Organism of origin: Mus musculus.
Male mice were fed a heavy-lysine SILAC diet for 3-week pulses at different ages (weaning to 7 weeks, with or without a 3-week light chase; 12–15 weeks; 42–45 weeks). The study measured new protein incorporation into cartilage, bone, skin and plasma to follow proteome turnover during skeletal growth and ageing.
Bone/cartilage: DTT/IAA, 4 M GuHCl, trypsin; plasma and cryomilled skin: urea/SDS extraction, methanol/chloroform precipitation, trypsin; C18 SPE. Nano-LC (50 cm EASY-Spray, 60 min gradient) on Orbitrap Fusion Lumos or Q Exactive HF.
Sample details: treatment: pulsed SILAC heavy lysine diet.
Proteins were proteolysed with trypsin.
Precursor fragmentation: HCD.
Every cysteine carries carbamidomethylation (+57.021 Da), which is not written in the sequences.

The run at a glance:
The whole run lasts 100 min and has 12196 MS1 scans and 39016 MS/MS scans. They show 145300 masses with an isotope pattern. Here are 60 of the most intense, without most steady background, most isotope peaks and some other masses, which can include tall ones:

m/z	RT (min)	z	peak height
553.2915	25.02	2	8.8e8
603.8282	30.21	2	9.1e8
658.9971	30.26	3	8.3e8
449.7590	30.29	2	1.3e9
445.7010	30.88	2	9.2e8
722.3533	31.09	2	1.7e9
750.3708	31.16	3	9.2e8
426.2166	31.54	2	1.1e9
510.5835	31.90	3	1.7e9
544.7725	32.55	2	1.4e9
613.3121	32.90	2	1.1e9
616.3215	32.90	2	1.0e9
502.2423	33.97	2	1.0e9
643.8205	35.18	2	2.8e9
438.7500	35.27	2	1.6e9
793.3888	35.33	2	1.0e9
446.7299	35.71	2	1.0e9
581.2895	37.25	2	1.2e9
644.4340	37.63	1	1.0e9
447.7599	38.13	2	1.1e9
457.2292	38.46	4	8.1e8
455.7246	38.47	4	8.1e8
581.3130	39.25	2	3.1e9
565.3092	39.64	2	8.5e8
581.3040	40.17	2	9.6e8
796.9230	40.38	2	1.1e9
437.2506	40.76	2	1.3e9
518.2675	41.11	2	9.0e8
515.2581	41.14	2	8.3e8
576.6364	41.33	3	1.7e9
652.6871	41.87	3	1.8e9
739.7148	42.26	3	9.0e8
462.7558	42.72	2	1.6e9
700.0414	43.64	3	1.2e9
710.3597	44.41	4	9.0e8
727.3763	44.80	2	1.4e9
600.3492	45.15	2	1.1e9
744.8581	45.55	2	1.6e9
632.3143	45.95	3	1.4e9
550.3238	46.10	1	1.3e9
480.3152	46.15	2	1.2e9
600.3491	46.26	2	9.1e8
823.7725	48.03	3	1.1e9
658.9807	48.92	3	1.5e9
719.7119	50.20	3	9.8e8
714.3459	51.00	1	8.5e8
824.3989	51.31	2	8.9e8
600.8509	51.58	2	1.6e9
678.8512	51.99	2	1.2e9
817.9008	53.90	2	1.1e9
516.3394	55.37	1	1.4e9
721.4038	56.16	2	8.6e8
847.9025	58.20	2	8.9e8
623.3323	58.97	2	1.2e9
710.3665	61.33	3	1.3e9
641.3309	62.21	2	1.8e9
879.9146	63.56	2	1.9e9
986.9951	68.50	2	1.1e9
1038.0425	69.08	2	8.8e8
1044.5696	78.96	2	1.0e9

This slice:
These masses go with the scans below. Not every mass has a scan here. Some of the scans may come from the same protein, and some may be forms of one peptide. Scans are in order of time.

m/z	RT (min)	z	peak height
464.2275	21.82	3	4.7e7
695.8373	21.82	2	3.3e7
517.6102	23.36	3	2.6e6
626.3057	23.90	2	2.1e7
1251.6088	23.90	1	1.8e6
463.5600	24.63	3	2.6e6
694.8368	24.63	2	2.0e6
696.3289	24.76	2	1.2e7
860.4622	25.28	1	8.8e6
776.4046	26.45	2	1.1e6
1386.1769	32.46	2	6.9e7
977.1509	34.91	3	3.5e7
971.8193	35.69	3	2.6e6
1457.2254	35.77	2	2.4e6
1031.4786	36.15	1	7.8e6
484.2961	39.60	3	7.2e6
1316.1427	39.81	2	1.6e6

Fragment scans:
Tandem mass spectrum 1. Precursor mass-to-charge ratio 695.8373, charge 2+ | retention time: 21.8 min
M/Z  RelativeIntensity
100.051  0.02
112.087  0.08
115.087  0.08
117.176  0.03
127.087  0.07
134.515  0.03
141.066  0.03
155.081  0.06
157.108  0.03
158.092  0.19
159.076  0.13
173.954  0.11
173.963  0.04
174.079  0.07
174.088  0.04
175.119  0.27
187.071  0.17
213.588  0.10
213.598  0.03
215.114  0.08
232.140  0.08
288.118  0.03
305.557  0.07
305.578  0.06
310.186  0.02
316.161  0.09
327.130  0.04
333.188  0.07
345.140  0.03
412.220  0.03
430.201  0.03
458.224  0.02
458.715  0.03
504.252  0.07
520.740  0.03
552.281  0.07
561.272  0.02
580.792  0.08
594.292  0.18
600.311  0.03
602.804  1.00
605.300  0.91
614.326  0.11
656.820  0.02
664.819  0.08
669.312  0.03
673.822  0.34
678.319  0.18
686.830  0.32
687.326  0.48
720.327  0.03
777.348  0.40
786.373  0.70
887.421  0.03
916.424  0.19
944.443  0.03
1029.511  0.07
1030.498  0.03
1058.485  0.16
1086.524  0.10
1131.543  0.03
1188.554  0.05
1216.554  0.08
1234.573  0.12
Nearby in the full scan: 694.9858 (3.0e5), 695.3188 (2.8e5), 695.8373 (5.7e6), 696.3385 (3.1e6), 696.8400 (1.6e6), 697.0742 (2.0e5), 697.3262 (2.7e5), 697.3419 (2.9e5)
Candidate: GETGLRGDTGNTGR (0.99)
Matched peaks:
* 602.804 = y12++
* 605.300 = y6+
* 786.373 = b8+
* 687.326 = precursor-NH3++
* 777.348 = y8+
* 686.830 = precursor-H2O++
* 175.119 = y1+
* 916.424 = y9-NH3+
* 158.092 = y1-NH3+
* 594.292 = y12-NH3++
* 187.071 = b2+
* 1058.485 = b11+
* 159.076 = a2+
* 614.326 = b6+
* 1086.524 = y11-NH3+
* 316.161 = y3-NH3+
* 112.087 = immonium R-NH3
* 1216.554 = b13+
* 215.114 = y2-NH3+
* 232.140 = y2+
* 504.252 = y5+
* 1029.511 = y10-NH3+
* 552.281 = y11++
* 333.188 = y3+
* 1188.554 = a13+
* 327.130 = b4-H2O+
* 288.118 = b3+
* 345.140 = b4+
* 458.715 = y9-NH3++
* 520.740 = b11-H2O++
* 887.421 = b9+
* 944.443 = b10+
* 720.327 = y7+
* 430.201 = y4-NH3+
* 157.108 = y1-H2O+
* 458.224 = b5+

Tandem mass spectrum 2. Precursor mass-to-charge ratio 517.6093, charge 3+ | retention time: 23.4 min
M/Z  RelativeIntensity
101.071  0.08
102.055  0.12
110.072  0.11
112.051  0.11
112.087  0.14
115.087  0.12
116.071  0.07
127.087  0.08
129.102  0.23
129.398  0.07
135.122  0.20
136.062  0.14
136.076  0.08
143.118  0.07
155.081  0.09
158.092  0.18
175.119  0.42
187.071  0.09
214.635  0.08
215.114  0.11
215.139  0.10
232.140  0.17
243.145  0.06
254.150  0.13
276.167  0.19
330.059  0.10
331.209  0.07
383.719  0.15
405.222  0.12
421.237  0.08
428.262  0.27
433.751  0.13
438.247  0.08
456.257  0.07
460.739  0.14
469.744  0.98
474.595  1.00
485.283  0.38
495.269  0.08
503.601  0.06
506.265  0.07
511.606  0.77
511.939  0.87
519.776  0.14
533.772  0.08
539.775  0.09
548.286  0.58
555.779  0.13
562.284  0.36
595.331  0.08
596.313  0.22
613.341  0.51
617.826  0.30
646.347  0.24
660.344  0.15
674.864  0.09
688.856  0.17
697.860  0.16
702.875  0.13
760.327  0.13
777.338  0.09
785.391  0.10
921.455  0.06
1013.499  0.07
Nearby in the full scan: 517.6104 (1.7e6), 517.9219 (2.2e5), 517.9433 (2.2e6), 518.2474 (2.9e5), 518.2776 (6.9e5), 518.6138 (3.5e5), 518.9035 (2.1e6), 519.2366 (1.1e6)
Candidate: EGIRGPRGDQGPVGR (0.99)
Matched peaks:
* 474.595 = y14+++
* 469.744 = b9++
* 511.939 = precursor-NH3+++
* 511.606 = precursor-H2O+++
* 548.286 = y11++
* 613.341 = y6+
* 175.119 = y1+
* 485.283 = y5+
* 562.284 = b11++
* 617.826 = y12-NH3++
* 428.262 = y4+
* 596.313 = y6-NH3+
* 158.092 = y1-NH3+
* 688.856 = b14++
* 232.140 = y2+
* 660.344 = b13++
* 383.719 = b7++
* 112.087 = immonium R-NH3
* 460.739 = b9-H2O++
* 519.776 = y10++
* 254.150 = internal GPV
* 702.875 = y14-NH3++
* 102.055 = a1+
* 215.114 = y2-NH3+
* 785.391 = y8+
* 155.081 = internal GP
* 539.775 = y11-NH3++
* 187.071 = b2+
* 127.087 = internal GP-CO
* 533.772 = b10++
* 101.071 = immonium Q
* 495.269 = b5-H2O+
* 214.635 = y4++
* 438.247 = b4-H2O+
* 331.209 = y3+
* 456.257 = b4+
* 243.145 = y5++
* 921.455 = b9-NH3+

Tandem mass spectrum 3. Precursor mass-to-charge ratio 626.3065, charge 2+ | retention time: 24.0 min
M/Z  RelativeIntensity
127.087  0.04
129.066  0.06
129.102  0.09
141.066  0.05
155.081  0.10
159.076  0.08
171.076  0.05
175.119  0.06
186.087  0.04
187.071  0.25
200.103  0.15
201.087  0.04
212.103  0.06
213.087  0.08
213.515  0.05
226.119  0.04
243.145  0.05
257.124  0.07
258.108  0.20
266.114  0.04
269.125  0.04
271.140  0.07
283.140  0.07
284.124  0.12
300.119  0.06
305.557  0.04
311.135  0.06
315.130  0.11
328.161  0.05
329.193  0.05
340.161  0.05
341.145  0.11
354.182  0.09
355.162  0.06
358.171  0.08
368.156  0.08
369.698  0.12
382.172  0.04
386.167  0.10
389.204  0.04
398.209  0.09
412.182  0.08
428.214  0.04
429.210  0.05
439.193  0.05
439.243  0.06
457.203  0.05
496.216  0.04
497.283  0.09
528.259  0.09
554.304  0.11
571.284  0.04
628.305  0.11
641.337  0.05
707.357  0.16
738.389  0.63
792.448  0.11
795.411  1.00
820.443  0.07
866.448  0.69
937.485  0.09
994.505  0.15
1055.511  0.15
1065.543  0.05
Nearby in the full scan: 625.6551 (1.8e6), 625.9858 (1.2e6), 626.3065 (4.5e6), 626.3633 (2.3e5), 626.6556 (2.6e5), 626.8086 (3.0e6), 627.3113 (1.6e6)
Candidate: GEAGAAGPSGPAGPR (0.99)
Matched peaks:
* 795.411 = y9+
* 866.448 = y10+
* 738.389 = y8+
* 187.071 = b2+
* 258.108 = b3+
* 200.103 = internal AGA
* 994.505 = y12+
* 369.698 = y8++
* 554.304 = y6+
* 315.130 = b4+
* 155.081 = internal GP
* 386.167 = b5+
* 398.209 = y9++
* 937.485 = y11+
* 497.283 = y5+
* 159.076 = a2+
* 358.171 = a5+
* 368.156 = b5-H2O+
* 283.140 = internal GPAG
* 271.140 = internal AGAA
* 257.124 = internal GAAG
* 129.066 = internal AG
* 175.119 = y1+
* 439.193 = b6-H2O+
* 429.210 = a6+
* 1065.543 = y13+
* 641.337 = y7+
* 329.193 = y3+
* 457.203 = b6+
* 496.216 = b7-H2O+
* 226.119 = internal AGP
* 389.204 = y9-H2O++
* 201.087 = internal EA
* 127.087 = internal GP-CO

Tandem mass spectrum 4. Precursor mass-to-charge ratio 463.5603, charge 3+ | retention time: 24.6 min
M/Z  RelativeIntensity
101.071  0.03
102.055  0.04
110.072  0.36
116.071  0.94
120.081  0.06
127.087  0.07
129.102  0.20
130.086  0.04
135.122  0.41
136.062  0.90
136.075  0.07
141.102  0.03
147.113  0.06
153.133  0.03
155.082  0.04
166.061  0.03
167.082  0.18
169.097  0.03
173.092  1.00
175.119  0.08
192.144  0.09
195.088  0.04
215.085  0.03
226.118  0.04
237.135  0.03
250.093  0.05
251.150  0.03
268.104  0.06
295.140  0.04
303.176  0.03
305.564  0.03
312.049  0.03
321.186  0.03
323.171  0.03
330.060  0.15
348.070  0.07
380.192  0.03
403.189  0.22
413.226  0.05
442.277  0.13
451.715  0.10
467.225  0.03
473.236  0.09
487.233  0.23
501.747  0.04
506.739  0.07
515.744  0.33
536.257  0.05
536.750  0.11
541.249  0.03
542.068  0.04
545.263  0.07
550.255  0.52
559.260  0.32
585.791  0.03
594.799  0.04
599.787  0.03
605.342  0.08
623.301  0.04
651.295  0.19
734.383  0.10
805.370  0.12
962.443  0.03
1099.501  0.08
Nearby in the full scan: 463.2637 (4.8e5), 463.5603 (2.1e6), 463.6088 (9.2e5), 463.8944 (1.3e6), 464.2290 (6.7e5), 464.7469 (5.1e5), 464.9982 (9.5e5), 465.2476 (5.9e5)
Candidate: HGNRGEPGPAGSVGP (0.99)
Matched peaks:
* 173.092 = y2+
* 116.071 = y1+
* 550.255 = b12-H2O++
* 110.072 = immonium H
* 515.744 = b11++
* 559.260 = b12++
* 487.233 = b10++
* 403.189 = b8++
* 651.295 = b6+
* 805.370 = b8+
* 451.715 = b9++
* 1099.501 = b12-H2O+
* 506.739 = b11-H2O++
* 623.301 = a6+
* 195.088 = b2+
* 226.118 = internal GPA
* 102.055 = immonium E
* 155.082 = y2-H2O+
* 380.192 = internal PGPAG
* 323.171 = internal PGPA
* 141.102 = internal PA-CO
* 599.787 = b13-H2O++
* 169.097 = internal PA
* 467.225 = internal PGPAGS

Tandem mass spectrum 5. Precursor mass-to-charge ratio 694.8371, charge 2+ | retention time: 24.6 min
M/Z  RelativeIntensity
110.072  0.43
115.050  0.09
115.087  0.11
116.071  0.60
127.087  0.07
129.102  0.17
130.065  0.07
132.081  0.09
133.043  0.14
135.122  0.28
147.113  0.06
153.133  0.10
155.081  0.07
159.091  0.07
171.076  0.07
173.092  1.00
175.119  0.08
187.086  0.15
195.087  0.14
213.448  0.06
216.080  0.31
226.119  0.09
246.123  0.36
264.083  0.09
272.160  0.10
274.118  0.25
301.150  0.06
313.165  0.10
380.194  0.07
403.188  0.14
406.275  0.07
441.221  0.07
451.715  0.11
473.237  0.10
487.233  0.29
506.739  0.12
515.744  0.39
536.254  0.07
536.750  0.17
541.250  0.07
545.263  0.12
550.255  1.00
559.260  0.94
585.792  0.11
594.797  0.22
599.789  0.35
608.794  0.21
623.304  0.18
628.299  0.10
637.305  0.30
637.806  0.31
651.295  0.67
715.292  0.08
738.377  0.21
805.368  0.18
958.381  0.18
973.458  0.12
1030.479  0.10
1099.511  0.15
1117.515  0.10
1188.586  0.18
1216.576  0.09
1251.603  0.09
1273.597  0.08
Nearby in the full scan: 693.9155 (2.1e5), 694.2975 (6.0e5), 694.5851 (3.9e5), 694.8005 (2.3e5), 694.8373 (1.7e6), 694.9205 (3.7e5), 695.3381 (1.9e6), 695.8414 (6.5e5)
Same neutral mass as scan 4, at another charge and at about the same time. The peaks in common include that scan's b8+, b8++, b9++, b10++, b11++, b12++, y1+ and y2+.
Candidate: HGNRGEPGPAGSVGP (0.99)
Matched peaks:
* 550.255 = b12-H2O++
* 173.092 = y2+
* 559.260 = b12++
* 651.295 = b6+
* 116.071 = y1+
* 110.072 = immonium H
* 515.744 = b11++
* 599.789 = b13-H2O++
* 637.806 = b14++ iso1
* 637.305 = b14++
* 487.233 = b10++
* 608.794 = b13++
* 738.377 = y9+
* 805.368 = b8+
* 1188.586 = a13+
* 623.304 = a6+
* 1099.511 = b12-H2O+
* 195.087 = b2+
* 403.188 = b8++
* 506.739 = b11-H2O++
* 973.458 = b10+
* 451.715 = b9++
* 272.160 = y3+
* 1030.479 = b11+
* 628.299 = b14-H2O++
* 1117.515 = b12+
* 1216.576 = b13+
* 226.119 = internal GPA
* 1251.603 = y14+
* 1273.597 = b14+
* 155.081 = y2-H2O+
* 380.194 = internal PGPAG
* 301.150 = internal GSVG

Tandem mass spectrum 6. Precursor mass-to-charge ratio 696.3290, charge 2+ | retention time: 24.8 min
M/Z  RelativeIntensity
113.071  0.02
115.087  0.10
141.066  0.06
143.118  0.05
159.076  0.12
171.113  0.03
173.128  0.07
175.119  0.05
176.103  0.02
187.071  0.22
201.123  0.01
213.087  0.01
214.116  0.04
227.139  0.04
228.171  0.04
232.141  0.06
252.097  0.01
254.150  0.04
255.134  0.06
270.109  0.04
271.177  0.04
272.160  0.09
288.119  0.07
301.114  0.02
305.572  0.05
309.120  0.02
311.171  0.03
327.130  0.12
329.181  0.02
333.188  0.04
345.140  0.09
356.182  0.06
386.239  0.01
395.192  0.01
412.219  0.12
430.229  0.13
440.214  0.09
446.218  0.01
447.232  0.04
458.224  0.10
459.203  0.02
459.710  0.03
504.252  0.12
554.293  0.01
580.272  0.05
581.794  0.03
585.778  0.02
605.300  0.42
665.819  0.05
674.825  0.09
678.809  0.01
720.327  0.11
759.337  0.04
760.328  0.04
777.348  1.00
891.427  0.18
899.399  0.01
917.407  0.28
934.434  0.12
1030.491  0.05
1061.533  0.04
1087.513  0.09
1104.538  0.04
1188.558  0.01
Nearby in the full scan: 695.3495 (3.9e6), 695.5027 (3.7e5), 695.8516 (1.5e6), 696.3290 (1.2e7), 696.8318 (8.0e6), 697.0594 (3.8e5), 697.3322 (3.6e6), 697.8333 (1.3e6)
Relative to scan 1, this peptide measures about 0.98 Da heavier. Shared peaks include that scan's b5+, y1+, y2+, y3+, y5+, y6+, y7+ and y8+.
Candidate: GETGLR[Deamidated]GDTGNTGR (0.90)
Matched peaks:
* 777.348 = y8+
* 605.300 = y6+
* 917.407 = y9-NH3+
* 187.071 = b2+
* 430.229 = a5+
* 159.076 = a2+
* 327.130 = b4-H2O+
* 934.434 = y9+
* 504.252 = y5+
* 720.327 = y7+
* 458.224 = b5+
* 440.214 = b5-H2O+
* 272.160 = internal TGL
* 345.140 = b4+
* 1087.513 = y11-NH3+
* 288.119 = b3+
* 232.141 = y2+
* 143.118 = internal GL-CO
* 1030.491 = y10-NH3+
* 175.119 = y1+
* 333.188 = y3+
* 270.109 = b3-H2O+
* 254.150 = internal TGL-H2O
* 759.337 = y8-H2O+
* 271.177 = internal LR[Deamidated]
* 447.232 = y4+
* 1104.538 = y11+
* 760.328 = y8-NH3+
* 171.113 = internal GL
* 459.203 = y9-NH3++
* 1188.558 = y12-NH3+

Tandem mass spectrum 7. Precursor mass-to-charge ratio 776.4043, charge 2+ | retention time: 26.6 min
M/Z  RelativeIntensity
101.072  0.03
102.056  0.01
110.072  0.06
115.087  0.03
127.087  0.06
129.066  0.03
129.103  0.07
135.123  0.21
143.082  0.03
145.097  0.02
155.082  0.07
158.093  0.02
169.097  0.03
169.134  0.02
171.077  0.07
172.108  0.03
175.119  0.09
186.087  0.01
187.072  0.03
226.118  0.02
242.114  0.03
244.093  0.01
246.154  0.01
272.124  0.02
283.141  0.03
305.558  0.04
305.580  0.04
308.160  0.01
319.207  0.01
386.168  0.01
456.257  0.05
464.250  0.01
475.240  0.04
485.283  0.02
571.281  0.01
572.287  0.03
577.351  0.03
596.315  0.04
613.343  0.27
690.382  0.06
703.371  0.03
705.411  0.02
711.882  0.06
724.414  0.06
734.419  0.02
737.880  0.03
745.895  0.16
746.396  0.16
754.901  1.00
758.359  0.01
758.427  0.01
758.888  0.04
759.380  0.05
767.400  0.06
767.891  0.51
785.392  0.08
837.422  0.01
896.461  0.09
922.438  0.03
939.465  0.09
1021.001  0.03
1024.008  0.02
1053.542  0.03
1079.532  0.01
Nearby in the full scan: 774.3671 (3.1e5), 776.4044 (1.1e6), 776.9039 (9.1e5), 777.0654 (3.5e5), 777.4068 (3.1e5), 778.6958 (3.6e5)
Candidate: EGIRGPR[Deamidated]GDQGPVGR (0.40); or another sequence or form (0.60)
Matched peaks:
* 767.891 = precursor-NH3++
* 613.343 = y6+
* 175.119 = y1+
* 939.465 = b9+
* 785.392 = y8+
* 767.400 = precursor-H2O++
* 711.882 = y14++
* 456.257 = b4+
* 596.315 = y6-NH3+
* 922.438 = b9-NH3+
* 283.141 = internal QGP
* 101.072 = immonium Q
* 703.371 = y14-NH3++
* 187.072 = b2+
* 485.283 = y5+
* 158.093 = y1-NH3+
* 1079.532 = y11-NH3+
* 102.056 = a1+

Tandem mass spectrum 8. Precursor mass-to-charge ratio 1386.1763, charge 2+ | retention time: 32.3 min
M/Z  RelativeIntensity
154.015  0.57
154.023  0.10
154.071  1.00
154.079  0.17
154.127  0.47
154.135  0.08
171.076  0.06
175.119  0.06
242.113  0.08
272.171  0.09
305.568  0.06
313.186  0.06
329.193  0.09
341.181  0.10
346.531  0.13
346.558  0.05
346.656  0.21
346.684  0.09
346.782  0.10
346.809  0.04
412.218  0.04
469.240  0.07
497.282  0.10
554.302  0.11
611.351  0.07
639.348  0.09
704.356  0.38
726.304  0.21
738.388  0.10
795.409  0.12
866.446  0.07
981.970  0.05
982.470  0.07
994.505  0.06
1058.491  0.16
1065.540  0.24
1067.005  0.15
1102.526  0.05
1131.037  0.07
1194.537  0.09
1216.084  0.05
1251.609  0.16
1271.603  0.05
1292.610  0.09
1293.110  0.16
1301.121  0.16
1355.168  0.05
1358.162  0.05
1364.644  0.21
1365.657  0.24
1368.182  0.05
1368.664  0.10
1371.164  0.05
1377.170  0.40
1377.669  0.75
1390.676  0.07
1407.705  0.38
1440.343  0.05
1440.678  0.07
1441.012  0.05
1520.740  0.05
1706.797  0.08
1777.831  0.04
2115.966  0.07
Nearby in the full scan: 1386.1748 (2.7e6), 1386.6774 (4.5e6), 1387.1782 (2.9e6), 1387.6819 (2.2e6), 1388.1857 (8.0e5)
Compared with scan 3, the neutral mass is about 1519.74 Da heavier. Shared peaks include scan 3's y3+, y5+, y6+, y8+, y9+, y10+, y12+ and y13+. Moved by the same mass: that scan's b2+ to 1706.797 (b20+ here), b3+ to 1777.831 (b21+ here).
Candidate: GIP[Oxidation]GAVGAP[Oxidation]GPAGASGDRGEAGAAGPSGPAGPR (0.75); or another sequence or form (0.25)
Matched peaks:
* 1377.669 = precursor-NH3++
* 1377.170 = precursor-H2O++
* 1407.705 = y16+
* 704.356 = y16++
* 1365.657 = b17+ iso1
* 1065.540 = y13+
* 1364.644 = b17+
* 1293.110 = y31-NH3++ iso1
* 1301.121 = y31++
* 1058.491 = y25-NH3++
* 1251.609 = y15+
* 1067.005 = y25++
* 795.409 = y9+
* 554.302 = y6+
* 738.388 = y8+
* 497.282 = y5+
* 341.181 = b4+
* 1292.610 = y31-NH3++
* 329.193 = y3+
* 639.348 = b8+
* 272.171 = y2+
* 242.113 = internal P[Oxidation]GA
* 1706.797 = b20+
* 1131.037 = y27++
* 1390.676 = y16-NH3+
* 469.240 = internal P[Oxidation]GAVGA
* 2115.966 = y25-NH3+
* 611.351 = a8+
* 982.470 = y23++ iso1
* 866.446 = y10+
* 313.186 = a4+
* 175.119 = y1+
* 171.076 = internal P[Oxidation]G
* 994.505 = y12+
* 1520.740 = b18+
* 981.970 = y23++
* 1216.084 = y29++
* 1102.526 = y26++
* 1777.831 = b21+
* 412.218 = b5+

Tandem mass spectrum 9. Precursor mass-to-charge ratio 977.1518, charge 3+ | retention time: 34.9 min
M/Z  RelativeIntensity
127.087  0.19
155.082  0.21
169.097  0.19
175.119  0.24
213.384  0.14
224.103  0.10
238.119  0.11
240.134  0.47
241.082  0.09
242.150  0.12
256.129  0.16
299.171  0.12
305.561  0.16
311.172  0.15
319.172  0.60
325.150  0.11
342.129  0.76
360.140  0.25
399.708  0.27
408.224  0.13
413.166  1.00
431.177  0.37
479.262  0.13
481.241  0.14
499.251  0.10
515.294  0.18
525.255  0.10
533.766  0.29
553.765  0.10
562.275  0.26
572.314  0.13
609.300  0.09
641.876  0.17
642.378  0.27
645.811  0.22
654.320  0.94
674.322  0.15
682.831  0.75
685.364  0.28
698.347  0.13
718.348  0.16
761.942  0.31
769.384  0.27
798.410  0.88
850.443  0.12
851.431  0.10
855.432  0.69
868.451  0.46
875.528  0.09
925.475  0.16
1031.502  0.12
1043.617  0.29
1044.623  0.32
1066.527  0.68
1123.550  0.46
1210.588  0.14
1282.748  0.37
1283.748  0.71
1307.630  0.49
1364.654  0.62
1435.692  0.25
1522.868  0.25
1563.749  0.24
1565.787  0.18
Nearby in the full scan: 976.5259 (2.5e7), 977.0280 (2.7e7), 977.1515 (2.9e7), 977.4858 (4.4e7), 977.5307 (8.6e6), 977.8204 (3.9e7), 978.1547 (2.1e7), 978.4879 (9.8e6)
Candidate: no peptide assigned

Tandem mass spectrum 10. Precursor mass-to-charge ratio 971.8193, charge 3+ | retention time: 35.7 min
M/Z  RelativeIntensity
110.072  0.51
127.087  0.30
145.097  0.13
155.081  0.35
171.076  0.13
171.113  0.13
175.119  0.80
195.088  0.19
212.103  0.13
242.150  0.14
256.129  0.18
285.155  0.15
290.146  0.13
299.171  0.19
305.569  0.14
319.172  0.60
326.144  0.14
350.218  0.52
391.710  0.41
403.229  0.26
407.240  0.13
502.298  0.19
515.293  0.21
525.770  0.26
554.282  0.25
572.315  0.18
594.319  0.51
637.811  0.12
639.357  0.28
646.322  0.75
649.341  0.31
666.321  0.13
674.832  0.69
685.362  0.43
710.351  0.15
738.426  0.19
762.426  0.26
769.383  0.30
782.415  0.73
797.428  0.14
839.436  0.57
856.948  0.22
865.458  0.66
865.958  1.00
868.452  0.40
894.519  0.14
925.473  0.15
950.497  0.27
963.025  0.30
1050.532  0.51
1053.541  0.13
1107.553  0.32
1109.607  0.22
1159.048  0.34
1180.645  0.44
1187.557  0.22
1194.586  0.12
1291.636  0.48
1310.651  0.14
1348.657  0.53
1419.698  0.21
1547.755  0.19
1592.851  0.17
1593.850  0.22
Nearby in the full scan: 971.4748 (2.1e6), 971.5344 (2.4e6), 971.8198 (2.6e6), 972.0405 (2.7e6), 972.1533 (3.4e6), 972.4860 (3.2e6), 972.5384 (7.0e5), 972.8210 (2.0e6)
Candidate: GP[Oxidation]KGENGIVGPTGSVGAAGPSGPNGPP[Oxidation]GPVGSR (0.50); or another sequence or form (0.50)
Matched peaks:
* 175.119 = y1+
* 646.322 = y14++
* 782.415 = y8+
* 674.832 = y15++
* 319.172 = y3+
* 839.436 = y9+
* 1348.657 = y15+
* 1050.532 = y11+
* 1291.636 = y14+
* 685.362 = y7+
* 391.710 = y8++
* 868.452 = b9+
* 155.081 = internal GP
* 1107.553 = y12+
* 769.383 = b8+
* 127.087 = internal GP-CO
* 525.770 = y11++
* 554.282 = y12++
* 515.293 = y5+
* 1419.698 = y16+
* 299.171 = b3+
* 1547.755 = y18+
* 256.129 = internal GPT
* 572.315 = y6+
* 925.473 = b10+
* 710.351 = y16++
* 285.155 = internal NGI
* 242.150 = internal P[Oxidation]K
* 326.144 = internal GPNG
* 666.321 = y15-NH3++
* 212.103 = internal PN
* 171.076 = b2+
* 171.113 = internal GI
* 1194.586 = y13+
* 637.811 = y14-NH3++

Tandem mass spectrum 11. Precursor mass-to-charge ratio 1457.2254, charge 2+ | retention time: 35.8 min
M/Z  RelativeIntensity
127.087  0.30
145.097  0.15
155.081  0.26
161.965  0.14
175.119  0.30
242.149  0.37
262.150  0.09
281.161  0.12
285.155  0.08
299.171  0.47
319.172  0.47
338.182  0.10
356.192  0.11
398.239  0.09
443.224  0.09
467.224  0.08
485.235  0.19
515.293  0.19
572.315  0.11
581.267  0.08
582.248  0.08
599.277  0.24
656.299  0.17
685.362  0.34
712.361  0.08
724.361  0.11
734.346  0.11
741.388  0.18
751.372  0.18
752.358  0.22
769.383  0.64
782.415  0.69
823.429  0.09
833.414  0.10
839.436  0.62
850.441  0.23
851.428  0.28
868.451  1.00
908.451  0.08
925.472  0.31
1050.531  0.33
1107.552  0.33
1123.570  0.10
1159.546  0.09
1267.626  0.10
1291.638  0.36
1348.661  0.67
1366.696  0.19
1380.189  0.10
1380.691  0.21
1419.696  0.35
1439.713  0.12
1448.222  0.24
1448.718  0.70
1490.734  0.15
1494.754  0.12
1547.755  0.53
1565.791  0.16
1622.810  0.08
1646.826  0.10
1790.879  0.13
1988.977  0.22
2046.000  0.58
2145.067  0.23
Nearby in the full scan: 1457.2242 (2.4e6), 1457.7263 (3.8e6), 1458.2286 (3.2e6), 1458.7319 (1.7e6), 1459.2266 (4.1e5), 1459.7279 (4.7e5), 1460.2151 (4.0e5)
Candidate: unknown

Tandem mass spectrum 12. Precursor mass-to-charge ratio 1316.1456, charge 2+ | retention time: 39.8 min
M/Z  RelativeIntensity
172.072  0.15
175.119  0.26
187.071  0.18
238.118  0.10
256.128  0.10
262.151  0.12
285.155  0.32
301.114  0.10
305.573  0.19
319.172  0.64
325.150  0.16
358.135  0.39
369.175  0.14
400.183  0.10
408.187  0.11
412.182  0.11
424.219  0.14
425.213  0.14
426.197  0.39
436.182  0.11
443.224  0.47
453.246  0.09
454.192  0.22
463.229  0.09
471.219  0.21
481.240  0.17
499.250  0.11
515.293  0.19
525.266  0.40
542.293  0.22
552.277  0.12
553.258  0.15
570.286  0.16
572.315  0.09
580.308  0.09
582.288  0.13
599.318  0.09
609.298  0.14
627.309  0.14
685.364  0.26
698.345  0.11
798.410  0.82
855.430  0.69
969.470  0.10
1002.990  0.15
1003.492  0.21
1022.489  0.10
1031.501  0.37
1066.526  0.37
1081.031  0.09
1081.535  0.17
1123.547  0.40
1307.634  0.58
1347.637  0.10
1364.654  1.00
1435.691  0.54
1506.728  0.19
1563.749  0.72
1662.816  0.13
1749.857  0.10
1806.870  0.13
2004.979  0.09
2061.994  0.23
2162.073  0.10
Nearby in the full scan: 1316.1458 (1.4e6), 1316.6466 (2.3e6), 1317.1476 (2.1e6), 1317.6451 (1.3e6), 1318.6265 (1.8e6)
Candidate: GENGIVGPTGSVGAAGPSGPNGP[Oxidation]P[Oxidation]GPVGSR (0.90)
Matched peaks:
* 1364.654 = y15+
* 798.410 = y8+
* 1563.749 = y18+
* 855.430 = y9+
* 319.172 = y3+
* 1307.634 = y14+
* 1435.691 = y16+
* 443.224 = a5+
* 1123.547 = y12+
* 358.135 = b4+
* 1031.501 = y24++
* 1066.526 = y11+
* 285.155 = internal NGI
* 175.119 = y1+
* 685.364 = y7+
* 2061.994 = y24+
* 542.293 = a6+
* 454.192 = b5-NH3+
* 471.219 = b5+
* 1003.492 = y23++ iso1
* 515.293 = y5+
* 1506.728 = y17+
* 187.071 = b2+
* 1081.535 = y25++ iso1
* 570.286 = b6+
* 553.258 = b6-NH3+
* 172.072 = internal NG
* 1002.990 = y23++
* 627.309 = b7+
* 609.298 = b7-H2O+
* 424.219 = internal P[Oxidation]GPVG
* 1806.870 = y21+
* 1662.816 = b20+
* 262.151 = y2+
* 552.277 = b6-H2O+
* 499.250 = internal PTGSVG
* 969.470 = b11+
* 1022.489 = y24-H2O++
* 301.114 = b3+
* 256.128 = internal GPT
* 1347.637 = y15-NH3+
* 1749.857 = y20+
* 238.118 = internal GPT-H2O
* 2004.979 = y23+
* 572.315 = y6+
* 599.318 = a7+
* 1081.031 = y25++

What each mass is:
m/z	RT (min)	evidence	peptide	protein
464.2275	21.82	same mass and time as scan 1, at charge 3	GETGLRGDTGNTGR	Col1a2
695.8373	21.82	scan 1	GETGLRGDTGNTGR	Col1a2
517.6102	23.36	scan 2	EGIRGPRGDQGPVGR	Col1a2
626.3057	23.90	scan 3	GEAGAAGPSGPAGPR	Col1a2
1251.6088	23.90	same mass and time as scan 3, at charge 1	GEAGAAGPSGPAGPR	Col1a2
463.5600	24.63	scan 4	HGNRGEPGPAGSVGP	Col1a2
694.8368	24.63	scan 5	HGNRGEPGPAGSVGP	Col1a2
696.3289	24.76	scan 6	GETGLR[Deamidated]GDTGNTGR	Col1a2
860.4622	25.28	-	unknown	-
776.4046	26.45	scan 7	EGIRGPR[Deamidated]GDQGPVGR (only a guess)	Col1a2, if the peptide is right
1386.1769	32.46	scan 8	GIP[Oxidation]GAVGAP[Oxidation]GPAGASGDRGEAGAAGPSGPAGPR (uncertain)	Col1a2, if the peptide is right
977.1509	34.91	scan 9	unknown	-
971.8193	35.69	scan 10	GP[Oxidation]KGENGIVGPTGSVGAAGPSGPNGPP[Oxidation]GPVGSR (uncertain)	Col1a2, if the peptide is right
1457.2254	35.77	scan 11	unknown	-
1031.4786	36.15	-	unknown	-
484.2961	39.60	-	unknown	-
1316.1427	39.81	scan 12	GENGIVGPTGSVGAAGPSGPNGP[Oxidation]P[Oxidation]GPVGSR	Col1a2

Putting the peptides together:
- Scans 1, 2, 3, 4, 5, 6 and 12: 5 peptides of Collagen alpha-2(I) chain (Col1a2, Q01149). These scans cover residues 664-677, 700-714, 754-783, 822-836 and 981-995 of its 1372 residues. Scans 7, 8 and 10 may belong here too.